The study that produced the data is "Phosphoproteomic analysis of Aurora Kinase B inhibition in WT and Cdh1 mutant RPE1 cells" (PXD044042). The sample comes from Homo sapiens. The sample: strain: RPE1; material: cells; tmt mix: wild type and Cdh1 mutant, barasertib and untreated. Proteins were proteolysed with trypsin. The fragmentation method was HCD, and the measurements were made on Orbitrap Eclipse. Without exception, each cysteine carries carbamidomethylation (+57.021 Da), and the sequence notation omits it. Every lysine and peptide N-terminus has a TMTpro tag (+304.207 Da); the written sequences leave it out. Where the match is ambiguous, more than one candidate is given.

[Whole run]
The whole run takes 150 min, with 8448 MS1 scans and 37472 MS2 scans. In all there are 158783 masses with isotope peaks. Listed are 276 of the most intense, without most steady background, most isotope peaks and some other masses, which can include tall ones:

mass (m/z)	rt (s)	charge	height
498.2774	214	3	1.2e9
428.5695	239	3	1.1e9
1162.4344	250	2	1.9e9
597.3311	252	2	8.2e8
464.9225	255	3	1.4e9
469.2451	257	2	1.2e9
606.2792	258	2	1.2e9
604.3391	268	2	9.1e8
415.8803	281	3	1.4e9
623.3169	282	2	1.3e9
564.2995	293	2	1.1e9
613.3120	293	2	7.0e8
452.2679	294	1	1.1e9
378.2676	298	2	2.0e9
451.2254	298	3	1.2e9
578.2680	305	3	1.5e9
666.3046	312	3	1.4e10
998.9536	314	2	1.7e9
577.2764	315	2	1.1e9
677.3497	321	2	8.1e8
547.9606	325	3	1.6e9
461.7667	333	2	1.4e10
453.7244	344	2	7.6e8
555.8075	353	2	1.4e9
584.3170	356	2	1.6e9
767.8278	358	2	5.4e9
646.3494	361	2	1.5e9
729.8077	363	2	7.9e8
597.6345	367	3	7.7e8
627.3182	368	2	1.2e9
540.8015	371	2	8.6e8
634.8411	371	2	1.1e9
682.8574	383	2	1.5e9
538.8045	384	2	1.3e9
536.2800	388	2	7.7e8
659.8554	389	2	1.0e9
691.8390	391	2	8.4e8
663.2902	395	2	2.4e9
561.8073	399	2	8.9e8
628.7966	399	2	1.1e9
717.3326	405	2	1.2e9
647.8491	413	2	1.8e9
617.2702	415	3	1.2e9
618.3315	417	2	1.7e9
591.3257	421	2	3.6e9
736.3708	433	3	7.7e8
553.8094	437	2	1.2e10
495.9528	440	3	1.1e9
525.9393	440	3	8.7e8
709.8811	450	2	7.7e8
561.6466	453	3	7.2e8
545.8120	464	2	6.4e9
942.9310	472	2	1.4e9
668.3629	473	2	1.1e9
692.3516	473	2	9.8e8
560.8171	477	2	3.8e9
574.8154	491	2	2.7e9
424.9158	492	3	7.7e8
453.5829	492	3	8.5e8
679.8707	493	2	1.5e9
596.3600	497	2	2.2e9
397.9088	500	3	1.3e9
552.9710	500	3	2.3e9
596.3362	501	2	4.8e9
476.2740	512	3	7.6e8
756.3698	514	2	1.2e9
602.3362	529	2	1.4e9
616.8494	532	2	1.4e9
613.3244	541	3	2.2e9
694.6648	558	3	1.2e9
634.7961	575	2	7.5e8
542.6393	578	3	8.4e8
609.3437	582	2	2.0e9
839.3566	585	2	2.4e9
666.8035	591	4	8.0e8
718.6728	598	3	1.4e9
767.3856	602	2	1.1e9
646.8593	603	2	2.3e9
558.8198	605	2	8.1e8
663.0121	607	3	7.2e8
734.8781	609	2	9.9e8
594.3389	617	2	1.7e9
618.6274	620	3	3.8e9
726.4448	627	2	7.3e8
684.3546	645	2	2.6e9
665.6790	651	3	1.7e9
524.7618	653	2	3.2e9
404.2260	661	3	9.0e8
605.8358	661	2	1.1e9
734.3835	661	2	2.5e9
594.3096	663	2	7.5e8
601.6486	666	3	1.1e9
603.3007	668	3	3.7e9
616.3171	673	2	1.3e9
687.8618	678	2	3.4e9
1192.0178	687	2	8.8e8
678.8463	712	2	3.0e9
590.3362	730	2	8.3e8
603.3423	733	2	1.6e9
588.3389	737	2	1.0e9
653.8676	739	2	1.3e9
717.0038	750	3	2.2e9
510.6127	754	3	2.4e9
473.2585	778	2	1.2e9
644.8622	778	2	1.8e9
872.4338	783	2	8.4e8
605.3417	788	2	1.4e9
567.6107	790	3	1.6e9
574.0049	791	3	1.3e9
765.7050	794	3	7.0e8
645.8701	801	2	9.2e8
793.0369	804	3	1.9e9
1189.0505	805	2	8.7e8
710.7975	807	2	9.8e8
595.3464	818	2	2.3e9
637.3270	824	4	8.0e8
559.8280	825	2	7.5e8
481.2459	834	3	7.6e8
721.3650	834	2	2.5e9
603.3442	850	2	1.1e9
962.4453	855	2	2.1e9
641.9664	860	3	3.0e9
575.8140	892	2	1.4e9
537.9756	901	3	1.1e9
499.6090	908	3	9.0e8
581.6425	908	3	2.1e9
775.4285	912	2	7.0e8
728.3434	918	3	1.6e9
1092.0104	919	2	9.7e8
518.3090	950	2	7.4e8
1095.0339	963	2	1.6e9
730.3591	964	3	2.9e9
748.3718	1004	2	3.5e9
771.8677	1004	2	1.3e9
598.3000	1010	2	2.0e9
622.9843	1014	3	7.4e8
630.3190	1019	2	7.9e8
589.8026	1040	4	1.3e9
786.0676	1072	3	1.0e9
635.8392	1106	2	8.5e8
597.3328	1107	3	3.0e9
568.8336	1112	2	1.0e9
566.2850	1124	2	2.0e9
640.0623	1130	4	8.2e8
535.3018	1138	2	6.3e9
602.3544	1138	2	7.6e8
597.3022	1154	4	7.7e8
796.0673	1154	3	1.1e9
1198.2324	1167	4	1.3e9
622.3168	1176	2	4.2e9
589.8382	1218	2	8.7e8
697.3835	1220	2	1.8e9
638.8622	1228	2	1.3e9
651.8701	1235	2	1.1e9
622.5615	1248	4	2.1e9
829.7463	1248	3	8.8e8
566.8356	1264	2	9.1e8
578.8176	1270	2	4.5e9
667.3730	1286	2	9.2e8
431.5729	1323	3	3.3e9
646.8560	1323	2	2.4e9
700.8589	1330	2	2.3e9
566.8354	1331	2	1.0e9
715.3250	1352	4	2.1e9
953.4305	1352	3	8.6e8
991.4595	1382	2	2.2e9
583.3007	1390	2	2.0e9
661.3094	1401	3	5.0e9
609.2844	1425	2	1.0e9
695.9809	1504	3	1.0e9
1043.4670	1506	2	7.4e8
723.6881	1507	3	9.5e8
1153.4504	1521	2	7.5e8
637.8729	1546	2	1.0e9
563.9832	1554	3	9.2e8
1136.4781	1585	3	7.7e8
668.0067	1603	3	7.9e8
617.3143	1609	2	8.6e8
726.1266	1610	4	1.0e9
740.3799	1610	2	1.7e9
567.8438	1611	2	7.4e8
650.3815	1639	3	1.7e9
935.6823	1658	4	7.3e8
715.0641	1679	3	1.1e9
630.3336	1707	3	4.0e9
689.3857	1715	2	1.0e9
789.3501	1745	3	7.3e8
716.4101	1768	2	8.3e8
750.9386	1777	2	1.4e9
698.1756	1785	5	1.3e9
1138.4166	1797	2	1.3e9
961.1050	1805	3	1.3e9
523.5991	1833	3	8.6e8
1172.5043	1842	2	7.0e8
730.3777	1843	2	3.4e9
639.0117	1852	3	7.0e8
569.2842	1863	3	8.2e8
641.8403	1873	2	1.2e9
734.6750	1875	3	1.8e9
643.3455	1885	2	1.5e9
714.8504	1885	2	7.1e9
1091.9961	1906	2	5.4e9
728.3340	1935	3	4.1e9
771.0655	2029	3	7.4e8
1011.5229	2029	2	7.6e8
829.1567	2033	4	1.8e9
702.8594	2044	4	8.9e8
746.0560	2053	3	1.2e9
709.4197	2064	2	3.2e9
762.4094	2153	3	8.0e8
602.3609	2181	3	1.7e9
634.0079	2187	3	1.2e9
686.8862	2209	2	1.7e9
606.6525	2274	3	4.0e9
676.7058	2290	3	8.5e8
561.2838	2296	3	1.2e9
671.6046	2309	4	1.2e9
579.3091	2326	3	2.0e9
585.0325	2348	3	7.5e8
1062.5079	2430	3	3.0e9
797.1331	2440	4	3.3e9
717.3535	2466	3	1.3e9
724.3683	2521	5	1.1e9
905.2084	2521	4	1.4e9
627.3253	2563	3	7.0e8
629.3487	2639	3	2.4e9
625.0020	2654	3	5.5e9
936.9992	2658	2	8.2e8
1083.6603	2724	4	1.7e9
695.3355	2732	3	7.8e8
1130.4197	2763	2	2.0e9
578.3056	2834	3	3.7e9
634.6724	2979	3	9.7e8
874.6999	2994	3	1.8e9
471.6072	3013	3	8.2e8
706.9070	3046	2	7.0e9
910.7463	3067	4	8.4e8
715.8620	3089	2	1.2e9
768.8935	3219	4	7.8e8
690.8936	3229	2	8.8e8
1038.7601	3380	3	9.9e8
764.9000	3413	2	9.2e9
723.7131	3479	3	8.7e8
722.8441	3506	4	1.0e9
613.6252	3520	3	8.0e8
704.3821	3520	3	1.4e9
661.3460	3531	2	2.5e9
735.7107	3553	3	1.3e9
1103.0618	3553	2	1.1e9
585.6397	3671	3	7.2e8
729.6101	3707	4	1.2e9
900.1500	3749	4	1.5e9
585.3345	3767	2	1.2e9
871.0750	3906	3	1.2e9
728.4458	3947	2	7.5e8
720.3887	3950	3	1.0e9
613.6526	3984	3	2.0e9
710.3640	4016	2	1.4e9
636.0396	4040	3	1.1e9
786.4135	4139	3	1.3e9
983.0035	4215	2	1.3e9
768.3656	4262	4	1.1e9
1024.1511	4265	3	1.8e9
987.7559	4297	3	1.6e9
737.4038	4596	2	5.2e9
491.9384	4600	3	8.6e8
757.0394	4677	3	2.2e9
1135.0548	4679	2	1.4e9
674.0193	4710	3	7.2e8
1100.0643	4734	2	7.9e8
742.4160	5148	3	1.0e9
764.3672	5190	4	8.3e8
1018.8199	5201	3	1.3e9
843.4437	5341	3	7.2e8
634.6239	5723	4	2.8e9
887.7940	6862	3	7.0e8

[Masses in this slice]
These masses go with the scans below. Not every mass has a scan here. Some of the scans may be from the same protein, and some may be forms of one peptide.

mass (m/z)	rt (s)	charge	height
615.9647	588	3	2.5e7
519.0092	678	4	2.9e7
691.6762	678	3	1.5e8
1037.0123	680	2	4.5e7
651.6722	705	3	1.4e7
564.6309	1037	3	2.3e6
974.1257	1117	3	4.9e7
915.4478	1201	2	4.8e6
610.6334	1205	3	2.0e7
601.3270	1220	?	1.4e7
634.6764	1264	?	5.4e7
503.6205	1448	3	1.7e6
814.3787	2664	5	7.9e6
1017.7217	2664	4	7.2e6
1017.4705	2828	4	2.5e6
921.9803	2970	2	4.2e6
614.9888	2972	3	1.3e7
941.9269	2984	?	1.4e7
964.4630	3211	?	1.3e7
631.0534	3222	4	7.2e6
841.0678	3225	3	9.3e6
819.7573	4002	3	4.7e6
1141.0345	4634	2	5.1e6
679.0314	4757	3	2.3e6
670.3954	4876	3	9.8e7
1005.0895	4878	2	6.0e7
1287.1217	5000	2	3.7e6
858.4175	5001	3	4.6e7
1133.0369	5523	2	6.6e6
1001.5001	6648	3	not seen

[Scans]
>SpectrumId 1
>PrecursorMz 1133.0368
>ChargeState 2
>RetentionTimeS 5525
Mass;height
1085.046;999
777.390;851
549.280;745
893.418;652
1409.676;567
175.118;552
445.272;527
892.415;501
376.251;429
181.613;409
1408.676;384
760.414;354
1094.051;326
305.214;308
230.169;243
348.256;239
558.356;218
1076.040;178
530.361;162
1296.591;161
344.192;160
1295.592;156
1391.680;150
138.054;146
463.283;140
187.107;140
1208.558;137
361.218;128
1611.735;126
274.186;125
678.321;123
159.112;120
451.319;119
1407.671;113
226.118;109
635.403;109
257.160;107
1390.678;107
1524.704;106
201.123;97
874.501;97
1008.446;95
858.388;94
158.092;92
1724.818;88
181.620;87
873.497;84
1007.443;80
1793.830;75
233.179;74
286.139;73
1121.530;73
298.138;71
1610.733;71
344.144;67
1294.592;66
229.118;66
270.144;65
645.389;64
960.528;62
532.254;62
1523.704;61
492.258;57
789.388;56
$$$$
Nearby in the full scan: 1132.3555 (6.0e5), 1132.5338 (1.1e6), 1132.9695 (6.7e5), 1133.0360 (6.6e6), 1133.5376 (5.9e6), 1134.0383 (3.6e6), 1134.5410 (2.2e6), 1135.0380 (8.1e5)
Suggested sequence: ASLS[Phospho]DLSSLDDVEGMSVR
Estimated confidence: likely
Not ruled out: AS[Phospho]LSDLSSLDDVEGMSVR - unlikely
The site of the modification is ambiguous.
From: E3 ubiquitin-protein ligase RNF34 (RNF34, Q969K3)
Explained peaks for the first candidate: y7 at 777.39 | y5 at 549.28 | y1 at 175.12 | b2-H2O at 445.27 | y8 at 892.42 | b1 at 376.25 | b5-H3PO4 at 760.41 | whole tag at 305.21 | a1 at 348.26 | b3-H2O at 558.36 | y3-NH3 at 344.19 | b2 at 463.28 | internal SV at 187.11 | y3 at 361.22 | y2 at 274.19 | y6 at 678.32 | internal SV-CO at 159.11 | y13 at 1407.67 | y2-NH3 at 257.16 | internal SL at 201.12 | y9+i at 1008.45 | b5 at 858.39 | y1-NH3 at 158.09 | b6-H3PO4 at 873.50 | y9 at 1007.44 | internal VEG at 286.14 | internal LDD at 344.14 | y12 at 1294.59 | internal DL at 229.12 | b4-H3PO4 at 645.39 | b7-H3PO4 at 960.53 | y5-NH3 at 532.25 | y4 at 492.26

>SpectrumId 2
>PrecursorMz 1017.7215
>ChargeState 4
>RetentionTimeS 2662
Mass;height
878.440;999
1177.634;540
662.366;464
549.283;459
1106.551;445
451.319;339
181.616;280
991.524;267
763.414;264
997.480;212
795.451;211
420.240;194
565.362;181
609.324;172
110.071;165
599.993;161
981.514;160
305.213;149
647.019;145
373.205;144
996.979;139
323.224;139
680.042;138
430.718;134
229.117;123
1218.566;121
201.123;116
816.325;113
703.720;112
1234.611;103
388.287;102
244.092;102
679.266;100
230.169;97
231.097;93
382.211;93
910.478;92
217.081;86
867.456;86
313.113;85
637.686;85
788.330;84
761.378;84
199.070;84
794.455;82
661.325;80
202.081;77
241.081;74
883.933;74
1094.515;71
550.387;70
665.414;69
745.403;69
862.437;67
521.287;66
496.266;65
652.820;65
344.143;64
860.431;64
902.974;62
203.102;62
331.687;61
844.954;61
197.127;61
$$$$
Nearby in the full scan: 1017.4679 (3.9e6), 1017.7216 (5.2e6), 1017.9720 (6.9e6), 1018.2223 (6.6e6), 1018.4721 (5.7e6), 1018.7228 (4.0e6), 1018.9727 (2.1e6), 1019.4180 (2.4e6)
Suggested sequence: DELTDLDQSNVTEET[Phospho]PEGEEHHPVADTENK picked at isotope +1
Estimated confidence: likely
Not ruled out: DELTDLDQSNVT[Phospho]EETPEGEEHHPVADTENK picked at isotope +1 - unlikely
The site of the modification is ambiguous.
From: a variant or close relative of SERPINE1 mRNA-binding protein 1 (SERBP1, Q8NC51)
Explained peaks for the first candidate: b5 at 878.44 | y8 at 1177.63 | b3 at 662.37 | b2 at 549.28 | b7 at 1106.55 | y1 at 451.32 | b6 at 991.52 | b4 at 763.41 | y15²⁺+i at 997.48 | y4 at 795.45 | b1 at 420.24 | y2 at 565.36 | imm. H at 110.07 | y6 at 981.51 | whole tag at 305.21 | y15²⁺ at 996.98 | internal DL at 229.12 | internal VT at 201.12 | b8 at 1234.61 | internal DQ at 244.09 | internal PEGEEH at 679.27 | internal TE at 231.10 | y5 at 910.48 | internal TD at 217.08 | internal TD-H2O at 199.07 | internal SN at 202.08 | y13²⁺ at 883.93 | b4-H2O at 745.40 | a2 at 521.29 | internal DLD at 344.14 | b5-H2O at 860.43 | internal TE-CO at 203.10 | internal PV at 197.13

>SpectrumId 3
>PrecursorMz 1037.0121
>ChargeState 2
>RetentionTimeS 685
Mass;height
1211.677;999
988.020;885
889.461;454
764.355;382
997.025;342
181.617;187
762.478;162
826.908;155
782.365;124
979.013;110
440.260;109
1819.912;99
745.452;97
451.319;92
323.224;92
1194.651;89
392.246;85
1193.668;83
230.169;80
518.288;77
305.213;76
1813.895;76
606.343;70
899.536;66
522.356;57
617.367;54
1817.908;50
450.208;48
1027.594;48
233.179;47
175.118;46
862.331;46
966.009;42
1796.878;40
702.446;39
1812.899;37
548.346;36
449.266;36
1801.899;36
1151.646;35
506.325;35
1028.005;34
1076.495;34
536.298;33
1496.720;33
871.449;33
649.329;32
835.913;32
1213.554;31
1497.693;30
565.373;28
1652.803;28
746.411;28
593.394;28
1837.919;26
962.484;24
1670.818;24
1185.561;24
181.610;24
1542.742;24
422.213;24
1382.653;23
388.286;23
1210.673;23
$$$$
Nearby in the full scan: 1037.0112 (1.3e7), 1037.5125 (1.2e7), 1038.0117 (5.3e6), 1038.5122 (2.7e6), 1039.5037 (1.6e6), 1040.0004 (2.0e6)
Suggested sequence: SRS[Phospho]ESETSTMAAK
Estimated confidence: likely
Not ruled out: SRSES[Phospho]ETSTMAAK - unlikely; SRSESETS[Phospho]TMAAK - unlikely; SRSESET[Phospho]STMAAK - unlikely
The site of the modification is ambiguous.
From: Protein ARK2N (ARK2N, Q96B23)
Explained peaks for the first candidate: precursor-H3PO4²⁺ at 988.02 | y1 at 451.32 | b1 at 392.25 | whole tag at 305.21 | y2 at 522.36 | b3-H3PO4 at 617.37 | b2 at 548.35 | precursor-H2O²⁺ at 1028.01 | b4-H3PO4 at 746.41 | y3 at 593.39 | b6-H3PO4 at 962.48 | b10-H3PO4 at 1382.65

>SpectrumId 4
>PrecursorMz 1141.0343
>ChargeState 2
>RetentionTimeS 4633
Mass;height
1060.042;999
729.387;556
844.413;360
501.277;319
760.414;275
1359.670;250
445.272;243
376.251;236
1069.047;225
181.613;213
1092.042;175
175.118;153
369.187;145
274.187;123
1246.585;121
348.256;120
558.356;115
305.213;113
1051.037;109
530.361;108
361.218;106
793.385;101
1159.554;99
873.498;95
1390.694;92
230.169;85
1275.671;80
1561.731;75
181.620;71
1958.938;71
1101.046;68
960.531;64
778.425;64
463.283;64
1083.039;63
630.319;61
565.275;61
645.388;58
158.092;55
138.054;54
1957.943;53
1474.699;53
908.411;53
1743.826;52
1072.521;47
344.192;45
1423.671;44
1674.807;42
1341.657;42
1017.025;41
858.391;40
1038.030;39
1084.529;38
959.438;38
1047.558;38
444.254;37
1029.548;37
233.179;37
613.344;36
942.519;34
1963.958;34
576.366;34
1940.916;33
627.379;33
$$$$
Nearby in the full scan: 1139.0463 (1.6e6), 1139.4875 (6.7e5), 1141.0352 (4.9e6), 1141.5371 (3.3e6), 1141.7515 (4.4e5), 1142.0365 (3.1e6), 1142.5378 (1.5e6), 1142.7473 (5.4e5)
Suggested sequence: ASLS[Phospho]DLSSLDDVEGM[Oxidation]SVR
Estimated confidence: confident
From: E3 ubiquitin-protein ligase RNF34 (RNF34, Q969K3)
Explained peaks: y7-CH4SO at 729.39 | y8-CH4SO at 844.41 | y5-CH4SO at 501.28 | b5-H3PO4 at 760.41 | y13-CH4SO at 1359.67 | b2-H2O at 445.27 | b1 at 376.25 | precursor-H3PO4²⁺ at 1092.04 | y1 at 175.12 | y2 at 274.19 | y12-CH4SO at 1246.59 | a1 at 348.26 | b3-H2O at 558.36 | whole tag at 305.21 | y3 at 361.22 | y7 at 793.39 | y11-CH4SO at 1159.55 | b6-H3PO4 at 873.50 | b11-H3PO4 at 1390.69 | b10-H3PO4 at 1275.67 | b7-H3PO4 at 960.53 | b2 at 463.28 | y6-CH4SO at 630.32 | y5 at 565.28 | b4-H3PO4 at 645.39 | y1-NH3 at 158.09 | y14-CH4SO at 1474.70 | y8 at 908.41 | y10-CH4SO at 1072.52 | y3-NH3 at 344.19 | y13 at 1423.67 | b5 at 858.39 | y9-CH4SO at 959.44 | b8-H3PO4 at 1047.56 | y4-CH4SO at 444.25 | b3 at 576.37

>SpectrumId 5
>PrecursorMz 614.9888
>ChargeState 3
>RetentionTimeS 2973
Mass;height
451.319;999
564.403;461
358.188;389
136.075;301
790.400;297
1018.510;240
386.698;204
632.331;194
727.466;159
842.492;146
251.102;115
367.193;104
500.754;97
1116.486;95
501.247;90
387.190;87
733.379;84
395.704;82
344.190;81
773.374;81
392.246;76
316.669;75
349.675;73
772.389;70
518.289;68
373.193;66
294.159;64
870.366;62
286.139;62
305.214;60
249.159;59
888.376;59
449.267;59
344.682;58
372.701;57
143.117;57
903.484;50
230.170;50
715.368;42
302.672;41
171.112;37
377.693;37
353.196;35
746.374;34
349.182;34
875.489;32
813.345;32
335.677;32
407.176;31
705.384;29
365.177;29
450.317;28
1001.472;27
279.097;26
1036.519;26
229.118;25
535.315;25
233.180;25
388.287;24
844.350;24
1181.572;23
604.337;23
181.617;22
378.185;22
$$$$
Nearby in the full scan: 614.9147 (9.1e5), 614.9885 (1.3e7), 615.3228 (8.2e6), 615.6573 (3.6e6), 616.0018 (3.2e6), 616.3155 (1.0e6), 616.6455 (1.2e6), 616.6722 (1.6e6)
Suggested sequence: SGS[Phospho]NTGLDYIK
Estimated confidence: confident
From: Histamine H1 receptor (HRH1, P35367)
Explained peaks: y1 at 451.32 | y2 at 564.40 | imm. Y at 136.08 | b6-H3PO4 at 790.40 | b8-H3PO4 at 1018.51 | b4-H3PO4 at 632.33 | y3 at 727.47 | y4 at 842.49 | internal DY-CO at 251.10 | b8 at 1116.49 | internal TGLD at 387.19 | b5-H3PO4 at 733.38 | b1 at 392.25 | b3-H3PO4 at 518.29 | b6-H2O at 870.37 | internal GLD at 286.14 | whole tag at 305.21 | b6 at 888.38 | b2 at 449.27 | internal GL-CO at 143.12 | b7-H3PO4 at 903.48 | internal GL at 171.11 | b5-H2O at 813.35 | internal DY at 279.10 | internal LD at 229.12 | b9-H3PO4 at 1181.57

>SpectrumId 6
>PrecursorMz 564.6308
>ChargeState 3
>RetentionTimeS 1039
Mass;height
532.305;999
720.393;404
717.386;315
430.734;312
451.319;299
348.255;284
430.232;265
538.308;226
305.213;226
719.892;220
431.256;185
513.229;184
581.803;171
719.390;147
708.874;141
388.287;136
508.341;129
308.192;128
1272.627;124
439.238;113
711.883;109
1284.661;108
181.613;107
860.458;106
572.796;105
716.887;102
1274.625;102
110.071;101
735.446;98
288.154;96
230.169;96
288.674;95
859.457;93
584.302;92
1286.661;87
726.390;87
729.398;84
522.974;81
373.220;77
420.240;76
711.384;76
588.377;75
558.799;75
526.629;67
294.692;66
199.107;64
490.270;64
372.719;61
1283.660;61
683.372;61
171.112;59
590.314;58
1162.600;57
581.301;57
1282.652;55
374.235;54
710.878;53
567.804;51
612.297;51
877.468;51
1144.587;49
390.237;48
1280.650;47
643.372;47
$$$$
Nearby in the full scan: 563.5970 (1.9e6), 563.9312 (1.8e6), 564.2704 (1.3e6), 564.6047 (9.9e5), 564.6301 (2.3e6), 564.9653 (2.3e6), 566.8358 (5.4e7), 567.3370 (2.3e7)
Suggested sequence: DRVS[Phospho]DFHK
Estimated confidence: confident
From: Protein GOLM2 (GOLM2, Q6P4E1)
Explained peaks: y1 at 451.32 | b5-H3PO4²⁺ at 430.23 | whole tag at 305.21 | imm. H at 110.07 | y3 at 735.45 | b2²⁺ at 288.67 | b5-H3PO4 at 859.46 | b1 at 420.24 | y2 at 588.38 | y2²⁺ at 294.69 | b4-H3PO4²⁺ at 372.72

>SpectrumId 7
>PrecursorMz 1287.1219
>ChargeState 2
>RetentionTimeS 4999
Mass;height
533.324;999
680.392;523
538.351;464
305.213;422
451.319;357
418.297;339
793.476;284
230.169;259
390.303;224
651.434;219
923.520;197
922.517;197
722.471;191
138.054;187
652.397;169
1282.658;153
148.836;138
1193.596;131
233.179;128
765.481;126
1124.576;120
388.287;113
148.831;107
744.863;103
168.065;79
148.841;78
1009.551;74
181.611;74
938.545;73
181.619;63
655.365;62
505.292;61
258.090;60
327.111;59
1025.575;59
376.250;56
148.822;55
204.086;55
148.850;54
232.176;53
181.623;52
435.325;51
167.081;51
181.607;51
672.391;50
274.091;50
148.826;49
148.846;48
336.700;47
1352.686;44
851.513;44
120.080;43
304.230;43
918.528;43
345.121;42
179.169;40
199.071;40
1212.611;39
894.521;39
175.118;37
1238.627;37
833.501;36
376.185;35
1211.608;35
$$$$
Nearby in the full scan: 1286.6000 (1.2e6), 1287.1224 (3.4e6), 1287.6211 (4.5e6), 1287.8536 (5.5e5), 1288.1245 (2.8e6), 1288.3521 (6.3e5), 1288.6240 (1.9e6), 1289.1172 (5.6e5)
Suggested sequence: LDFIESDS[Phospho]PCSSEALSK
Estimated confidence: confident
From: Eukaryotic translation initiation factor 4 gamma 3 (EIF4G3, O43432)
Explained peaks: b2 at 533.32 | b3 at 680.39 | y2 at 538.35 | whole tag at 305.21 | y1 at 451.32 | b1 at 418.30 | b4 at 793.48 | a1 at 390.30 | y3 at 651.43 | b5+i at 923.52 | b5 at 922.52 | y4 at 722.47 | a3 at 652.40 | y9 at 1282.66 | b8-H3PO4 at 1193.60 | a4 at 765.48 | b7 at 1124.58 | b6 at 1009.55 | y6 at 938.55 | internal PC at 258.09 | internal PCS-H2O at 327.11 | y7 at 1025.58 | y5 at 851.51 | imm. F at 120.08 | internal PCS at 345.12 | a5 at 894.52 | y5-H2O at 833.50 | internal DFI at 376.19

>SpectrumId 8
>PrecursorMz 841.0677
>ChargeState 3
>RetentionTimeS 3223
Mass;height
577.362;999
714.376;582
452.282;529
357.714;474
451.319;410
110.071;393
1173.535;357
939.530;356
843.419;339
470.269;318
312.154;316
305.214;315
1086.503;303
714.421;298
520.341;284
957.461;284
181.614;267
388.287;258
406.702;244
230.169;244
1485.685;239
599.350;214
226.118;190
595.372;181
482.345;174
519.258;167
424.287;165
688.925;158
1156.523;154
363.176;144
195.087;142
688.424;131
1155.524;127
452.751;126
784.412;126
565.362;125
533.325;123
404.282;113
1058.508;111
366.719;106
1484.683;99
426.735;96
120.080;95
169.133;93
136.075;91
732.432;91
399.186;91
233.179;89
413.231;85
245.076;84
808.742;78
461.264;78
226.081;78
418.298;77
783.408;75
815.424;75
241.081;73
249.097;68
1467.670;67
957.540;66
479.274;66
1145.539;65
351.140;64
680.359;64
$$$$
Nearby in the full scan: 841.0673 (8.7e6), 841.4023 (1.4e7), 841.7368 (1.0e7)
Suggested sequence: FFDENESPVDPQHGS[Phospho]K
Estimated confidence: confident
From: Protein GOLM2 (GOLM2, Q6P4E1)
Explained peaks: y3-H3PO4 at 577.36 | b3 at 714.38 | b1 at 452.28 | y4-H3PO4²⁺ at 357.71 | y1 at 451.32 | imm. H at 110.07 | b7 at 1173.54 | y6-H3PO4 at 939.53 | b4 at 843.42 | y6-H3PO4²⁺ at 470.27 | internal PVD at 312.15 | whole tag at 305.21 | b6 at 1086.50 | y4-H3PO4 at 714.42 | y2-H3PO4 at 520.34 | b5 at 957.46 | y4²⁺ at 406.70 | b2 at 599.35 | internal PQ at 226.12 | y6²⁺ at 519.26 | a1 at 424.29 | b7-H2O+i at 1156.52 | internal PQH at 363.18 | internal HG at 195.09 | b7-H2O at 1155.52 | a6 at 1058.51 | b10 at 1484.68 | imm. F at 120.08 | internal SPVD at 399.19 | internal DE at 245.08 | a4 at 815.42 | b10-NH3 at 1467.67 | a7 at 1145.54

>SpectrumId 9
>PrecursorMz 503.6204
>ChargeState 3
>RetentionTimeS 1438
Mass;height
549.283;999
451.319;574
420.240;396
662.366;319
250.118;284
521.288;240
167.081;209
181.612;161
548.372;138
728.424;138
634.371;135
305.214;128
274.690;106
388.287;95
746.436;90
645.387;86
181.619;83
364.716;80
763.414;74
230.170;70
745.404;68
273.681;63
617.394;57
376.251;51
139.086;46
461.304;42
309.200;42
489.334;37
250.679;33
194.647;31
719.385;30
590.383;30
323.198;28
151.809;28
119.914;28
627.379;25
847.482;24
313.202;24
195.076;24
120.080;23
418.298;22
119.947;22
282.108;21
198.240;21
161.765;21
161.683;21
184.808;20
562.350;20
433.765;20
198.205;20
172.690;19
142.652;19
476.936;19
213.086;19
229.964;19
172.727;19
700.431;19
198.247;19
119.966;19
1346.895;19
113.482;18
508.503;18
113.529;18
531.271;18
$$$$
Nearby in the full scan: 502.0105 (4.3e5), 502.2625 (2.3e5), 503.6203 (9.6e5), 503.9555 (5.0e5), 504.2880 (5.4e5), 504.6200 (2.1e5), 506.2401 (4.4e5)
Suggested sequence: DELTES[Dehydrated]PK
Estimated confidence: probable
From: SERPINE1 mRNA-binding protein 1 (SERBP1, Q8NC51)
Explained peaks: b2 at 549.28 | y1 at 451.32 | b1 at 420.24 | b3 at 662.37 | a2 at 521.29 | internal S[Dehydrated]P at 167.08 | y2 at 548.37 | y4-H2O at 728.42 | a3 at 634.37 | whole tag at 305.21 | y2²⁺ at 274.69 | y4 at 746.44 | y4-H2O²⁺ at 364.72 | b4 at 763.41 | b4-H2O at 745.40 | y3 at 617.39 | internal S[Dehydrated]P-CO at 139.09 | y3²⁺ at 309.20 | y5 at 847.48 | b2-H2O at 531.27

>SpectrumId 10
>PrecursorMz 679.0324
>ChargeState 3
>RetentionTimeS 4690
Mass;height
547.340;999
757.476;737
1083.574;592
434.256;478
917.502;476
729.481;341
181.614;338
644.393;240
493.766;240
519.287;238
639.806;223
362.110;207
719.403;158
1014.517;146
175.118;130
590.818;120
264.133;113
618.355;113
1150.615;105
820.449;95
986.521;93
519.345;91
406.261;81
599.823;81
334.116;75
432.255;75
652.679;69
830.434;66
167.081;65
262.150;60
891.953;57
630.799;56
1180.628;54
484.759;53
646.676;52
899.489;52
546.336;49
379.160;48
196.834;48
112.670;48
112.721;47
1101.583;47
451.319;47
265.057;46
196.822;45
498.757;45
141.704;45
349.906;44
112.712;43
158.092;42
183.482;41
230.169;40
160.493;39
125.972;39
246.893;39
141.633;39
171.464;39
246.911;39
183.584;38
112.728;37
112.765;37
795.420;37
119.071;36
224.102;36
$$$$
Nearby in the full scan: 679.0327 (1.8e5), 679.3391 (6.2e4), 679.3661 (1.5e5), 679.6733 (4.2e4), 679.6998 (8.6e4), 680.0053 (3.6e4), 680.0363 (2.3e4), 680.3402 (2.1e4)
Suggested sequence: ELPLPPS[Phospho]PTTVSSVAR
Estimated confidence: confident
From: Eukaryotic translation initiation factor 4 gamma 3 (EIF4G3, O43432)
Explained peaks: b2 at 547.34 | b4 at 757.48 | y11-H3PO4 at 1083.57 | b1 at 434.26 | y9 at 917.50 | a4 at 729.48 | b3 at 644.39 | y10-H3PO4²⁺ at 493.77 | y5 at 519.29 | y12²⁺ at 639.81 | internal PPS[Phospho] at 362.11 | y7 at 719.40 | y1 at 175.12 | y12-H3PO4²⁺ at 590.82 | y6 at 618.36 | y8 at 820.45 | y10-H3PO4 at 986.52 | a2 at 519.35 | a1 at 406.26 | y4 at 432.26 | y12-H2O²⁺ at 630.80 | y12-H3PO4 at 1180.63 | y9-H2O at 899.49 | internal PS[Phospho] at 265.06 | y1-NH3 at 158.09

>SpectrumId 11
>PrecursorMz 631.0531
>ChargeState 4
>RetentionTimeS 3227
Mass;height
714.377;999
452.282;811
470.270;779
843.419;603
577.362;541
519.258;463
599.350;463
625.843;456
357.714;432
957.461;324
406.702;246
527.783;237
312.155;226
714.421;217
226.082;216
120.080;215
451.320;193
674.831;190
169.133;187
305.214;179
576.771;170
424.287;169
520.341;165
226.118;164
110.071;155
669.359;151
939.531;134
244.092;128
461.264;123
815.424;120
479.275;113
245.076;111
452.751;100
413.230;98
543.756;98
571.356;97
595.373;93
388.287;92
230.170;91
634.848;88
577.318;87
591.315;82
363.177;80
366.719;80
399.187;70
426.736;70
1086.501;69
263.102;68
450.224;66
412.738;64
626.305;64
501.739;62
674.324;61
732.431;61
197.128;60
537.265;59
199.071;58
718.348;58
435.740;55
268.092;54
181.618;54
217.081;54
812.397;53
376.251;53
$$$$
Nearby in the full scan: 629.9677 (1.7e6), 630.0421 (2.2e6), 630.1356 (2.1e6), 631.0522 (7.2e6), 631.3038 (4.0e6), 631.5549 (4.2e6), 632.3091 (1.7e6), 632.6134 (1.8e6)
The same neutral mass as scan 8, at another charge and at about the same time. The peaks in common include scan 8's b2, b3, b4, b5, b6, y1, y4²⁺ and y6²⁺.
Suggested sequence: FFDENESPVDPQHGS[Phospho]K
Estimated confidence: confident
From: Protein GOLM2 (GOLM2, Q6P4E1)
Explained peaks: b3 at 714.38 | b1 at 452.28 | y6-H3PO4²⁺ at 470.27 | b4 at 843.42 | y3-H3PO4 at 577.36 | y6²⁺ at 519.26 | b2 at 599.35 | y9-H3PO4²⁺ at 625.84 | y4-H3PO4²⁺ at 357.71 | b5 at 957.46 | y4²⁺ at 406.70 | y7-H3PO4²⁺ at 527.78 | internal PVD at 312.16 | y4-H3PO4 at 714.42 | internal EN-H2O at 226.08 | imm. F at 120.08 | y1 at 451.32 | y9²⁺ at 674.83 | internal PV-CO at 169.13 | whole tag at 305.21 | y7²⁺ at 576.77 | a1 at 424.29 | y2-H3PO4 at 520.34 | internal PQ at 226.12 | imm. H at 110.07 | y10-H3PO4²⁺ at 669.36 | y6-H3PO4 at 939.53 | internal EN at 244.09 | a4 at 815.42 | internal DE at 245.08 | a2 at 571.36 | y8-H3PO4²⁺ at 577.32 | internal PQH at 363.18 | internal SPVD at 399.19 | b6 at 1086.50 | internal FD at 263.10 | y9³⁺ at 450.22 | y8²⁺ at 626.31 | internal PVDPQH at 674.32 | internal PV at 197.13 | internal PVDPQ at 537.27 | internal ES-H2O at 199.07 | y10²⁺ at 718.35 | internal ES at 217.08 | y4 at 812.40

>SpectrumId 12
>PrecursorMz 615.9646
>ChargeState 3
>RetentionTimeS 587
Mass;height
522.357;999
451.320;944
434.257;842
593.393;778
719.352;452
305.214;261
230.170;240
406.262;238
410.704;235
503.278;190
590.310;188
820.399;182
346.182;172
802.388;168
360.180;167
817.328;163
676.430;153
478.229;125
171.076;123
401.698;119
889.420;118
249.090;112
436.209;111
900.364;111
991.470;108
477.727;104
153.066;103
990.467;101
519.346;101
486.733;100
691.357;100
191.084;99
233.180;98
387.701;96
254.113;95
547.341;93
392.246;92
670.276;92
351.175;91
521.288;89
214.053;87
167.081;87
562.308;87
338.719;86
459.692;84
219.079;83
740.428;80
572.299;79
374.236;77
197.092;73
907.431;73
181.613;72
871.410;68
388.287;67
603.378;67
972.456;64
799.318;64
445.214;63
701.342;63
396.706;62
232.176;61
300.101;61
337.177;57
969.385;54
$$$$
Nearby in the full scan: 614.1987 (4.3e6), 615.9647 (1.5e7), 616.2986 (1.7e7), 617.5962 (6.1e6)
Suggested sequence: SES[Phospho]ETSTM[Oxidation]AAK
Estimated confidence: likely
Not ruled out: S[Phospho]ESETSTM[Oxidation]AAK - unlikely
The site of the modification is ambiguous.
From: Protein ARK2N (ARK2N, Q96B23)
Explained peaks for the first candidate: y2 at 522.36 | y1 at 451.32 | y3 at 593.39 | b4-H3PO4 at 719.35 | whole tag at 305.21 | b2-H2O at 503.28 | b3-H3PO4 at 590.31 | b5-H3PO4 at 820.40 | b4 at 817.33 | y4-CH4SO at 676.43 | internal TM[Oxidation] at 249.09 | b5-H2O at 900.36 | internal M[Oxidation]A-CO at 191.08 | b1 at 392.25 | b3-H2O at 670.28 | b2 at 521.29 | internal M[Oxidation]A at 219.08 | y4 at 740.43 | b6-H3PO4 at 907.43 | b4-H2O at 799.32

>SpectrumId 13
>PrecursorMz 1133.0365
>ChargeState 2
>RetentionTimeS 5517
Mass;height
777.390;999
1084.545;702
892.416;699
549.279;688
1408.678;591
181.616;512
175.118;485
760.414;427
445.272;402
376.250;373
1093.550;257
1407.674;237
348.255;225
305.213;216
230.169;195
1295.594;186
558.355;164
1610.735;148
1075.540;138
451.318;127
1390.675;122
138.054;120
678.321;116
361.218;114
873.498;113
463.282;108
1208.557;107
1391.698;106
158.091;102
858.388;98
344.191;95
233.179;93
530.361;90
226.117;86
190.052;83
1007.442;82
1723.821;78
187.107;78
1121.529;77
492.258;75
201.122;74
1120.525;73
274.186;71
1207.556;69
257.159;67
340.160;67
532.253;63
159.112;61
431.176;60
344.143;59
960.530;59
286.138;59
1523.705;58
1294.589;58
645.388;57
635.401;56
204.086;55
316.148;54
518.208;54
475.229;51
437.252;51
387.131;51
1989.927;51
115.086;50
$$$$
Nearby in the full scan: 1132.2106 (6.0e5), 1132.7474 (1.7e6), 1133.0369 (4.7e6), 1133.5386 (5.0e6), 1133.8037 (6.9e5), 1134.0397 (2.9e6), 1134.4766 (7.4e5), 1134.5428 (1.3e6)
Compared with scan 4, the neutral mass is about 16.00 Da lighter. Recurring here: scan 4's b1, b2, b5, y1, y2 and y3. Shifted by that mass: that scan's y5 to 549.28, y7 to 777.39, y8 to 892.42, y13 to 1407.67.
Suggested sequence: ASLS[Phospho]DLSSLDDVEGMSVR
Estimated confidence: likely
Not ruled out: AS[Phospho]LSDLSSLDDVEGMSVR - unlikely
The site of the modification is ambiguous.
From: E3 ubiquitin-protein ligase RNF34 (RNF34, Q969K3)
Explained peaks for the first candidate: y7 at 777.39 | y8 at 892.42 | y5 at 549.28 | y1 at 175.12 | b5-H3PO4 at 760.41 | b2-H2O at 445.27 | b1 at 376.25 | y13 at 1407.67 | a1 at 348.26 | whole tag at 305.21 | b3-H2O at 558.36 | y6 at 678.32 | y3 at 361.22 | b6-H3PO4 at 873.50 | b2 at 463.28 | y1-NH3 at 158.09 | b5 at 858.39 | y3-NH3 at 344.19 | y9 at 1007.44 | internal SV at 187.11 | y10+i at 1121.53 | y4 at 492.26 | internal SL at 201.12 | y10 at 1120.53 | y2 at 274.19 | y11 at 1207.56 | y2-NH3 at 257.16 | y5-NH3 at 532.25 | internal SV-CO at 159.11 | internal SLDD at 431.18 | internal LDD at 344.14 | b7-H3PO4 at 960.53 | internal VEG at 286.14 | y12 at 1294.59 | b4-H3PO4 at 645.39 | internal DLS at 316.15 | y4-NH3 at 475.23

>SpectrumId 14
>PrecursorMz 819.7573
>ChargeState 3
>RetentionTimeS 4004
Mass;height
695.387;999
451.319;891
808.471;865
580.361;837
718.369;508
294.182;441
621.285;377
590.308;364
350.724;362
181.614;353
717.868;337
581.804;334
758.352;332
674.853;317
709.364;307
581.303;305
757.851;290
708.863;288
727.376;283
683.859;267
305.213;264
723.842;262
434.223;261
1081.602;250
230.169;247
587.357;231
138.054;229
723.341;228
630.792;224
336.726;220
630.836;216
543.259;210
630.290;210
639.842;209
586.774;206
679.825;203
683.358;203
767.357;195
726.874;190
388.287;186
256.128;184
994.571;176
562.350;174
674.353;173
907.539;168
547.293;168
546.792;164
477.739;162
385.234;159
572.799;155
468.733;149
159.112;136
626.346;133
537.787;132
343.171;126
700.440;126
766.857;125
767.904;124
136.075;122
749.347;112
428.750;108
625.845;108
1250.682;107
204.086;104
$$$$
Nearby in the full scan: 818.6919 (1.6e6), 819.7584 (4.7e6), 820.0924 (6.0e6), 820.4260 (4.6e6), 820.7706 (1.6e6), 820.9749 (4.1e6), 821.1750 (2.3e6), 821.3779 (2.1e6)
Suggested sequence: RGS[Phospho]ISSMSSVSSVLDEK
Estimated confidence: confident
From: Rabenosyn-5 (RBSN, Q9H1K0)
Explained peaks: y3 at 695.39 | y1 at 451.32 | y4 at 808.47 | y2 at 580.36 | b3-H3PO4²⁺ at 294.18 | b9-H3PO4²⁺ at 590.31 | b4-H3PO4²⁺ at 350.72 | b12-H3PO4²⁺+i at 727.38 | b11-H3PO4²⁺+i at 683.86 | whole tag at 305.21 | b11-H2O²⁺+i at 723.84 | b5-H2O²⁺ at 434.22 | y7 at 1081.60 | b3-H3PO4 at 587.36 | b11-H2O²⁺ at 723.34 | b9-H2O²⁺+i at 630.79 | b7-H2O²⁺ at 543.26 | b9-H2O²⁺ at 630.29 | b10-H3PO4²⁺ at 639.84 | b8-H2O²⁺ at 586.77 | b10-H2O²⁺ at 679.83 | b11-H3PO4²⁺ at 683.36 | b12-H2O²⁺+i at 767.36 | b12-H3PO4²⁺ at 726.87 | y6 at 994.57 | y2-H2O at 562.35 | y5 at 907.54 | b8-H3PO4²⁺+i at 547.29 | b8-H3PO4²⁺ at 546.79 | b6-H2O²⁺ at 477.74 | y9-NH3²⁺+i at 626.35 | b3²⁺ at 343.17 | b4-H3PO4 at 700.44 | b12-H2O²⁺ at 766.86 | y9-NH3²⁺ at 625.85 | y9-NH3 at 1250.68

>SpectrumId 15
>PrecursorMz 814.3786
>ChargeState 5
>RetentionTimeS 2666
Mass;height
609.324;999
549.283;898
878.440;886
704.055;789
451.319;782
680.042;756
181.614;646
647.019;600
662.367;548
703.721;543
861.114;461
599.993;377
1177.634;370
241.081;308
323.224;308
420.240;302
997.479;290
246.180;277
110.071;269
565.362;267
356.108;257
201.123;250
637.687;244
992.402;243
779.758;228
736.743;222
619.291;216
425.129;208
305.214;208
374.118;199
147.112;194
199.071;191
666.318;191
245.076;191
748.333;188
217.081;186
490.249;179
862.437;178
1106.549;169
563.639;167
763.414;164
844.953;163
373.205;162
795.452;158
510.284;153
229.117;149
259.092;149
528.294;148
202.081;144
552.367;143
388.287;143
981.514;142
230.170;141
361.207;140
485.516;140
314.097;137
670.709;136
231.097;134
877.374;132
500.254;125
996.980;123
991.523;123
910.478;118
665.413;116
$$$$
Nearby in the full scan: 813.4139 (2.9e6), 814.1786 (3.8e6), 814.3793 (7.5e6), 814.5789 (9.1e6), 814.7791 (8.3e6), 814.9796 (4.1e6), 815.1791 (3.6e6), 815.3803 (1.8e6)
Suggested sequence: DELTDLDQSNVTEET[Phospho]PEGEEHHPVADTENK picked at isotope +1
Estimated confidence: possible
Not ruled out: DELTDLDQS[Phospho]NVTEETPEGEEHHPVADTENK picked at isotope +1 - unlikely; DELTDLDQSNVT[Phospho]EETPEGEEHHPVADTENK picked at isotope +1 - unlikely
The site of the modification is ambiguous.
From: a variant or close relative of SERPINE1 mRNA-binding protein 1 (SERBP1, Q8NC51)
Explained peaks for the first candidate: b2 at 549.28 | b5 at 878.44 | y1 at 451.32 | b3 at 662.37 | y8 at 1177.63 | b1 at 420.24 | y15²⁺+i at 997.48 | imm. H at 110.07 | y2 at 565.36 | whole tag at 305.21 | b7 at 1106.55 | b4 at 763.41 | y4 at 795.45 | y6 at 981.51 | y15²⁺ at 996.98 | b6 at 991.52 | y5 at 910.48

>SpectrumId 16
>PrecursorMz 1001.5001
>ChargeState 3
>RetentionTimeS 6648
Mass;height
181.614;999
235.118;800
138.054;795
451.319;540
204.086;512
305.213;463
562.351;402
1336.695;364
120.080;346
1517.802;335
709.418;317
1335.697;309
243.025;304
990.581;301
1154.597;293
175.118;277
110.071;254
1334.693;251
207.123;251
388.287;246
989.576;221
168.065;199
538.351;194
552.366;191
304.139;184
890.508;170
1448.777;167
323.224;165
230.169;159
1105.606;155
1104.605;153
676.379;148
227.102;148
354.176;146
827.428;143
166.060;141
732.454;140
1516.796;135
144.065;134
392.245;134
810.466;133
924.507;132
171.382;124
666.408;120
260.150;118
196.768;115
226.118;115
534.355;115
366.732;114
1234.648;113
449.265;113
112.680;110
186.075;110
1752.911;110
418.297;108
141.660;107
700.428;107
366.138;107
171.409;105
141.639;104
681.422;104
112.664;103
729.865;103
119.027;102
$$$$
Suggested sequence: SGLFTNTEPHS[Phospho]ITEDVTISAVMLR
Estimated confidence: confident
From: Nuclear pore complex protein Nup107 (NUP107, P57740)
Explained peaks: whole tag at 305.21 | b3 at 562.35 | y12+2i at 1336.70 | imm. F at 120.08 | b4 at 709.42 | y12+i at 1335.70 | b8 at 1154.60 | y1 at 175.12 | imm. H at 110.07 | y12 at 1334.69 | y9 at 989.58 | y8 at 890.51 | y10+i at 1105.61 | y10 at 1104.61 | y6 at 676.38 | y15-H3PO4²⁺ at 827.43 | y14-H3PO4 at 1516.80 | b1 at 392.25 | b5 at 810.47 | b6 at 924.51 | a3 at 534.36 | b2 at 449.27 | a4 at 681.42

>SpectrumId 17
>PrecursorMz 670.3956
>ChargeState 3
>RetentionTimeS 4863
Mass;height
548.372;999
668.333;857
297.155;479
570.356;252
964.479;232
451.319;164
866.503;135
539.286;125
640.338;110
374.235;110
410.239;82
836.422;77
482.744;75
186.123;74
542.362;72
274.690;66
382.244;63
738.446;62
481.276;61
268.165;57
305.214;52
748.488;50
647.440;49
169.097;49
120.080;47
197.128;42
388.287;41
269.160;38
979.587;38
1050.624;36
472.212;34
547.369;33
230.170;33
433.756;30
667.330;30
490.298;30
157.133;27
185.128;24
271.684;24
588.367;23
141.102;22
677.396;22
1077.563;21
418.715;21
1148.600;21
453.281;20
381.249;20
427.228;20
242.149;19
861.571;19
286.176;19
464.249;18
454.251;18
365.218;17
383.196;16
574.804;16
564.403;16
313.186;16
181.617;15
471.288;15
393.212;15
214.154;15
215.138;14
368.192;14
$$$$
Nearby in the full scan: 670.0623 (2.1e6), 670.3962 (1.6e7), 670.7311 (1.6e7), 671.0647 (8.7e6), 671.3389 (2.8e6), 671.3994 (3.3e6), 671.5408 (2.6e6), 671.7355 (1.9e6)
Suggested sequence: S[Phospho]PVPAQIAITVPK
Estimated confidence: confident
From: Eukaryotic translation initiation factor 4 gamma 3 (EIF4G3, O43432)
Explained peaks: y2 at 548.37 | b3 at 668.33 | internal PAQ at 297.16 | b3-H3PO4 at 570.36 | b6 at 964.48 | y1 at 451.32 | b6-H3PO4 at 866.50 | a3 at 640.34 | internal PAQI at 410.24 | b5 at 836.42 | y2²⁺ at 274.69 | b5-H3PO4 at 738.45 | internal PAQIA at 481.28 | internal VPA at 268.17 | whole tag at 305.21 | y4 at 748.49 | y3 at 647.44 | internal PA at 169.10 | internal PV at 197.13 | b7-H3PO4 at 979.59 | b8-H3PO4 at 1050.62 | b1 at 472.21 | internal IA-CO at 157.13 | internal IA at 185.13 | internal PA-CO at 141.10 | b7 at 1077.56 | b8 at 1148.60 | internal QI at 242.15 | y5 at 861.57 | internal AIT at 286.18 | internal PVPA at 365.22 | internal AQI at 313.19 | b2-H3PO4 at 471.29 | internal QI-CO at 214.15 | internal IT at 215.14

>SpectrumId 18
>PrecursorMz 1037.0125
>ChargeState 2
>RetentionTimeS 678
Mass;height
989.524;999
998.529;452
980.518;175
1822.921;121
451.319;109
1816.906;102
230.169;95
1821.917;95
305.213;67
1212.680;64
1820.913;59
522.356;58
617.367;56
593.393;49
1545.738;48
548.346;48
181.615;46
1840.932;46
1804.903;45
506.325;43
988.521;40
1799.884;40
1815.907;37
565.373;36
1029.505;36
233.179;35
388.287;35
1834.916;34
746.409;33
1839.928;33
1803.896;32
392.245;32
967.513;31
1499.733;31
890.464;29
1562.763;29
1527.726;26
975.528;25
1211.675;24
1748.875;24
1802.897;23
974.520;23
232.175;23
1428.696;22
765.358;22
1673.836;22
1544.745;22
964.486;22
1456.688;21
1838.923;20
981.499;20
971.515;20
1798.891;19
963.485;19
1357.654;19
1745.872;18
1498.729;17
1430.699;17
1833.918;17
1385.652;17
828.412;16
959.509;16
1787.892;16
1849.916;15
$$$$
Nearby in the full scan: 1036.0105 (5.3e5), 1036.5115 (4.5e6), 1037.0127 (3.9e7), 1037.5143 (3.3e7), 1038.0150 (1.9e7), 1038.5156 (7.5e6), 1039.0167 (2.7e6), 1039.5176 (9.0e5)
Suggested sequence: SRS[Phospho]ESETSTMAAK
Estimated confidence: possible
Not ruled out: SRSES[Phospho]ETSTMAAK - unlikely; SRSESETS[Phospho]TMAAK - unlikely; SRSESET[Phospho]STMAAK - unlikely
The site of the modification is ambiguous.
From: Protein ARK2N (ARK2N, Q96B23)
Explained peaks for the first candidate: y1 at 451.32 | whole tag at 305.21 | y2 at 522.36 | b3-H3PO4 at 617.37 | y3 at 593.39 | b2 at 548.35 | b4-H3PO4 at 746.41 | b1 at 392.25

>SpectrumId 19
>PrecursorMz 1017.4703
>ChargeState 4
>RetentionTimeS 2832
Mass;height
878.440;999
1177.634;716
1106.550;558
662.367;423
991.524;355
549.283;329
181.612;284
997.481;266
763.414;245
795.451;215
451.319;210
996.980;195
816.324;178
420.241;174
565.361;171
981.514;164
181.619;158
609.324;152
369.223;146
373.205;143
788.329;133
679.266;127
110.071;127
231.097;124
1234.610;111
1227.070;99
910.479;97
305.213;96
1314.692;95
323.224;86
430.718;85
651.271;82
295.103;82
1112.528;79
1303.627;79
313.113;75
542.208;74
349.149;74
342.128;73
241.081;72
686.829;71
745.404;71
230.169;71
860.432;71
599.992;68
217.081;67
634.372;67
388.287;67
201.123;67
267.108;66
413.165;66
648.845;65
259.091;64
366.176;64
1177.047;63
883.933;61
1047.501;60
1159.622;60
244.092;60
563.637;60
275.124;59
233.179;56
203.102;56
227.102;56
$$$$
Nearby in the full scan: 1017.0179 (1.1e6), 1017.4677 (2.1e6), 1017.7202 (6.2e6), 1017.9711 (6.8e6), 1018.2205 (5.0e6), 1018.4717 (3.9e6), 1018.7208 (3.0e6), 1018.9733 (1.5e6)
Suggested sequence: DELTDLDQS[Phospho]NVTEETPEGEEHHPVADTENK
Estimated confidence: likely
Not ruled out: DELTDLDQSNVT[Phospho]EETPEGEEHHPVADTENK - unlikely; DELTDLDQSNVTEET[Phospho]PEGEEHHPVADTENK - unlikely
The site of the modification is ambiguous.
From: a variant or close relative of SERPINE1 mRNA-binding protein 1 (SERBP1, Q8NC51)
Explained peaks for the first candidate: b5 at 878.44 | y8 at 1177.63 | b7 at 1106.55 | b3 at 662.37 | b6 at 991.52 | b2 at 549.28 | y15²⁺+i at 997.48 | b4 at 763.41 | y4 at 795.45 | y1 at 451.32 | y15²⁺ at 996.98 | b1 at 420.24 | y2 at 565.36 | y6 at 981.51 | internal PEGEEH at 679.27 | imm. H at 110.07 | internal TE at 231.10 | b8 at 1234.61 | y19²⁺ at 1227.07 | y5 at 910.48 | whole tag at 305.21 | y9 at 1314.69 | b9-H3PO4 at 1303.63 | internal PEGEE at 542.21 | internal EE-H2O at 241.08 | b4-H2O at 745.40 | b5-H2O at 860.43 | internal TD at 217.08 | a3 at 634.37 | internal VT at 201.12 | internal EH at 267.11 | internal PEGE at 413.17 | y9-H2O²⁺ at 648.85 | internal EE at 259.09 | y13²⁺ at 883.93 | y16²⁺ at 1047.50 | y8-H2O at 1159.62 | internal DQ at 244.09 | internal HH at 275.12 | internal TE-CO at 203.10 | internal PE at 227.10

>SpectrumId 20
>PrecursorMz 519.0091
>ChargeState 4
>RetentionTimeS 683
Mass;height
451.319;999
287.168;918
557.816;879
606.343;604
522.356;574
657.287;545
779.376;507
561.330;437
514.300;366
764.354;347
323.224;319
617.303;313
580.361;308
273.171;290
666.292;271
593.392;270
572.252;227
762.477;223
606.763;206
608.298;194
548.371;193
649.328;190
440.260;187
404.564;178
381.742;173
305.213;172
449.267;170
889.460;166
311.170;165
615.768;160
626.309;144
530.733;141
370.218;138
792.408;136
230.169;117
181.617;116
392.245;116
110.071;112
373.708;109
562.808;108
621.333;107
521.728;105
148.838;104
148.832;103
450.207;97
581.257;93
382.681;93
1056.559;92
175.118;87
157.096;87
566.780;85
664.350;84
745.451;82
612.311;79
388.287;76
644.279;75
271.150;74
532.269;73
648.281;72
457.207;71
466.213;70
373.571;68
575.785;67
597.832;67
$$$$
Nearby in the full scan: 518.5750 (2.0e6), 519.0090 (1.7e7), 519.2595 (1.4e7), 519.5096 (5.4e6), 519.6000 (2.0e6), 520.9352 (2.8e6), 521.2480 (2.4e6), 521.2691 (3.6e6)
Suggested sequence: SRS[Phospho]ESETSTMAAK
Estimated confidence: probable
Not ruled out: SRSES[Phospho]ETSTMAAK - unlikely
The site of the modification is ambiguous.
From: Protein ARK2N (ARK2N, Q96B23)
Explained peaks for the first candidate: y1 at 451.32 | y2 at 522.36 | b9-H2O²⁺ at 666.29 | y3 at 593.39 | b7-H2O²⁺ at 572.25 | whole tag at 305.21 | b8-H2O²⁺ at 615.77 | b9-H3PO4²⁺ at 626.31 | b6²⁺ at 530.73 | y12-H3PO4²⁺ at 792.41 | b1 at 392.25 | b4-H3PO4²⁺ at 373.71 | b6-H2O²⁺ at 521.73 | b7²⁺ at 581.26 | b7-H3PO4²⁺ at 532.27 | b5-H2O²⁺ at 457.21 | b5²⁺ at 466.21 | b8-H3PO4²⁺ at 575.79

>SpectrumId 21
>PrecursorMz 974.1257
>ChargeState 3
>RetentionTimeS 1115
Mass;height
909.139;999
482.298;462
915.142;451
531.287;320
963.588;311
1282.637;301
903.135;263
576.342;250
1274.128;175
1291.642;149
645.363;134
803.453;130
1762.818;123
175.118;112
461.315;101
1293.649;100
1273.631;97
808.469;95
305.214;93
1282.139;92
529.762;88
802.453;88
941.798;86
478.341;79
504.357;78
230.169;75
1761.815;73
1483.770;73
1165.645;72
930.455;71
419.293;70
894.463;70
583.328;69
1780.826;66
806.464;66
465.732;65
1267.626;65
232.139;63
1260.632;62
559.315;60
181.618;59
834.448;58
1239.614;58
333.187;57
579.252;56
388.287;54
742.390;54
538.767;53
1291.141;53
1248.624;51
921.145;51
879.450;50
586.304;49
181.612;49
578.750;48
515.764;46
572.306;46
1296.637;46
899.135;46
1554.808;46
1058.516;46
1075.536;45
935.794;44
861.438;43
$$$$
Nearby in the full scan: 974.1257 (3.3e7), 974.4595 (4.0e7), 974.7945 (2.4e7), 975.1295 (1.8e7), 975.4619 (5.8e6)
Suggested sequence: RDSSES[Phospho]QLAS[Phospho]TESDKPTTGR
Estimated confidence: possible
Not ruled out: RDSSES[Phospho]QLAST[Phospho]ESDKPTTGR - unlikely; RDS[Phospho]SESQLAS[Phospho]TESDKPTTGR - unlikely; RDS[Phospho]SES[Phospho]QLASTESDKPTTGR - unlikely
The site of the modification is ambiguous.
From: Protein ARK2N (ARK2N, Q96B23), if the peptide is right
Explained peaks for the first candidate: y6²⁺ at 482.30 | y5 at 531.29 | y6 at 963.59 | b2 at 576.34 | b3-H2O at 645.36 | y1 at 175.12 | b1 at 461.32 | whole tag at 305.21 | y8 at 1165.65 | y8²⁺ at 583.33 | y2 at 232.14 | b2-NH3 at 559.32 | y3 at 333.19 | b7-H2O²⁺+i at 579.25 | b7-H3PO4²⁺ at 538.77 | b5 at 879.45 | b7-H2O²⁺ at 578.75 | b5-H2O at 861.44

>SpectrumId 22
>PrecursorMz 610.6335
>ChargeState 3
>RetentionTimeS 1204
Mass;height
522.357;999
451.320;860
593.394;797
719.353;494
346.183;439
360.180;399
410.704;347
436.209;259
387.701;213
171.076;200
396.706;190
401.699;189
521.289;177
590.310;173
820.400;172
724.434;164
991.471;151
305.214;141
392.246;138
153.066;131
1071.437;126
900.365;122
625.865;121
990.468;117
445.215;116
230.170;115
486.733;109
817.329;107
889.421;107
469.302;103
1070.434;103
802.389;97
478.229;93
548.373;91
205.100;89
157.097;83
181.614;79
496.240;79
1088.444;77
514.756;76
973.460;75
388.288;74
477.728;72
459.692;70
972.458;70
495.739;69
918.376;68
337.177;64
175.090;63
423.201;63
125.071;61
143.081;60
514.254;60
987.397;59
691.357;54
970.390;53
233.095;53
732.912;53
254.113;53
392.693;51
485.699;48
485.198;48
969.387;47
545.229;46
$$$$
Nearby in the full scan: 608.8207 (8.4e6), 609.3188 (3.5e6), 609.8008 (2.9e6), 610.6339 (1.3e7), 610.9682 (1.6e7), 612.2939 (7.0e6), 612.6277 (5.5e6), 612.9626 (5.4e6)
Relative to scan 20, this peptide measures about 243.13 Da lighter. Recurring here: that scan's b1, y1, y2 and y3.
Suggested sequence: SES[Phospho]ETSTMAAK
Estimated confidence: confident
From: Protein ARK2N (ARK2N, Q96B23)
Explained peaks: y2 at 522.36 | y1 at 451.32 | y3 at 593.39 | b4-H3PO4 at 719.35 | b2 at 521.29 | b3-H3PO4 at 590.31 | b5-H3PO4 at 820.40 | y4 at 724.43 | whole tag at 305.21 | b1 at 392.25 | b5-H2O at 900.37 | b4 at 817.33 | internal TM-CO at 205.10 | b7-H2O at 1088.44 | b5 at 918.38 | internal AA at 143.08 | b6-H2O at 987.40 | internal TM at 233.10

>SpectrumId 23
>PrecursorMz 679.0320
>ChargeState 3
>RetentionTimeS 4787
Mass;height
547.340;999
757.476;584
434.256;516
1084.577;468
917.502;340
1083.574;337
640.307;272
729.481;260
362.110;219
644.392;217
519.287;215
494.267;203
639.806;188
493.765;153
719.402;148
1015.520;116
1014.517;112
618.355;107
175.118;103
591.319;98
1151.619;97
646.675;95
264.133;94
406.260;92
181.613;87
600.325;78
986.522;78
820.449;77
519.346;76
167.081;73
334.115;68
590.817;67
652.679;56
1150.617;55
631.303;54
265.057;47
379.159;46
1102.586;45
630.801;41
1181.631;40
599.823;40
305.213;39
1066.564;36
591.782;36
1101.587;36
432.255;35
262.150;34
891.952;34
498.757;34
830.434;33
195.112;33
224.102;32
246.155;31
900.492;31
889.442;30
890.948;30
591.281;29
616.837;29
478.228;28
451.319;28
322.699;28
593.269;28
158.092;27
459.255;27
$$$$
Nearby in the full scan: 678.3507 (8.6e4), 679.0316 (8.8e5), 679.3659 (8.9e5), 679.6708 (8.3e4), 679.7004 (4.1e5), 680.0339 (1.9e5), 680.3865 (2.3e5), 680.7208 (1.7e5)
Same precursor as scan 10, but 2 min later. Recurring here: that scan's y1, y4, y5, y6, y7, y8, y9 and y12²⁺.
Suggested sequence: ELPLPPS[Phospho]PTTVSSVAR
Estimated confidence: confident
From: Eukaryotic translation initiation factor 4 gamma 3 (EIF4G3, O43432)
Explained peaks: b2 at 547.34 | b4 at 757.48 | b1 at 434.26 | y9 at 917.50 | y11-H3PO4 at 1083.57 | y12²⁺+i at 640.31 | a4 at 729.48 | internal PPS[Phospho] at 362.11 | b3 at 644.39 | y5 at 519.29 | y12²⁺ at 639.81 | y10-H3PO4²⁺ at 493.77 | y7 at 719.40 | y6 at 618.36 | y1 at 175.12 | a1 at 406.26 | y10-H3PO4 at 986.52 | y8 at 820.45 | a2 at 519.35 | y12-H3PO4²⁺ at 590.82 | y12-H2O²⁺+i at 631.30 | internal PS[Phospho] at 265.06 | y12-H2O²⁺ at 630.80 | whole tag at 305.21 | y11²⁺+i at 591.78 | y4 at 432.26 | internal PP at 195.11 | y2 at 246.16 | y11²⁺ at 591.28 | y1-NH3 at 158.09 | y9²⁺ at 459.26

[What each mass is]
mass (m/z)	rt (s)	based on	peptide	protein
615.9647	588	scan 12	SES[Phospho]ETSTM[Oxidation]AAK (site uncertain)	ARK2N
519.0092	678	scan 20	SRS[Phospho]ESETSTMAAK (site uncertain)	ARK2N
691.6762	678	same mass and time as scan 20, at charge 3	SRS[Phospho]ESETSTMAAK (site uncertain)	ARK2N
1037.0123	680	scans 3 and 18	SRS[Phospho]ESETSTMAAK (site uncertain)	ARK2N
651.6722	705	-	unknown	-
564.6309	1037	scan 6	DRVS[Phospho]DFHK	GOLM2
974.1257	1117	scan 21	RDSSES[Phospho]QLAS[Phospho]TESDKPTTGR (only a guess)	ARK2N, if the peptide is right
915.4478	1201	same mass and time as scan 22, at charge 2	SES[Phospho]ETSTMAAK	ARK2N
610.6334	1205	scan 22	SES[Phospho]ETSTMAAK	ARK2N
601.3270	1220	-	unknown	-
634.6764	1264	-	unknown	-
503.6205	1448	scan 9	DELTES[Dehydrated]PK	SERBP1
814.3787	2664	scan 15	DELTDLDQSNVTEET[Phospho]PEGEEHHPVADTENK picked at isotope +1 (site uncertain)	a variant or close relative of SERBP1
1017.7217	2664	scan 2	DELTDLDQSNVTEET[Phospho]PEGEEHHPVADTENK picked at isotope +1 (site uncertain)	a variant or close relative of SERBP1
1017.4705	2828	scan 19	DELTDLDQS[Phospho]NVTEETPEGEEHHPVADTENK (site uncertain)	a variant or close relative of SERBP1
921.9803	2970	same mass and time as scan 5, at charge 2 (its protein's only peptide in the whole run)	SGS[Phospho]NTGLDYIK	HRH1 (rests on one peptide)
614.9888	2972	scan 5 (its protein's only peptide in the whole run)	SGS[Phospho]NTGLDYIK	HRH1 (rests on one peptide)
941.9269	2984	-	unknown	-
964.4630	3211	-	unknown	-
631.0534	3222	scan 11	FFDENESPVDPQHGS[Phospho]K	GOLM2
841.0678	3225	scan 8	FFDENESPVDPQHGS[Phospho]K	GOLM2
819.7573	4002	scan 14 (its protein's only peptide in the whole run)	RGS[Phospho]ISSMSSVSSVLDEK	RBSN (rests on one peptide)
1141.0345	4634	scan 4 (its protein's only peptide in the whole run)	ASLS[Phospho]DLSSLDDVEGM[Oxidation]SVR	RNF34 (rests on one peptide)
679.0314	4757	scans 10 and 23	ELPLPPS[Phospho]PTTVSSVAR	EIF4G3
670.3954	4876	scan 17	S[Phospho]PVPAQIAITVPK	EIF4G3
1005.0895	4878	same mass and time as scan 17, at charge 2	S[Phospho]PVPAQIAITVPK	EIF4G3
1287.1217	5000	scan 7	LDFIESDS[Phospho]PCSSEALSK	EIF4G3
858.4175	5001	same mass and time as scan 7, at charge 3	LDFIESDS[Phospho]PCSSEALSK	EIF4G3
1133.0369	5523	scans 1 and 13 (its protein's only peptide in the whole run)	ASLS[Phospho]DLSSLDDVEGMSVR (site uncertain)	RNF34 (rests on one peptide)
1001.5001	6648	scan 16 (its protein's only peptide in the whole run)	SGLFTNTEPHS[Phospho]ITEDVTISAVMLR	NUP107 (rests on one peptide)

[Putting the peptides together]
- Scans 2, 9, 15 and 19: 2 peptides of SERPINE1 mRNA-binding protein 1 (SERBP1, Q8NC51) or of its close relatives.
- Scans 3, 12, 18, 20 and 22: 2 peptides of Protein ARK2N (ARK2N, Q96B23). These scans cover residues 143-155 of its 404 residues. Scan 21 may belong here too.
- Scans 6, 8 and 11: 2 peptides of Protein GOLM2 (GOLM2, Q6P4E1). These scans cover residues 347-354 and 360-375 of its 436 residues.
- Scans 7, 10, 17 and 23: 3 peptides of Eukaryotic translation initiation factor 4 gamma 3 (EIF4G3, O43432). These scans cover residues 261-276, 495-507 and 1402-1418 of its 1585 residues.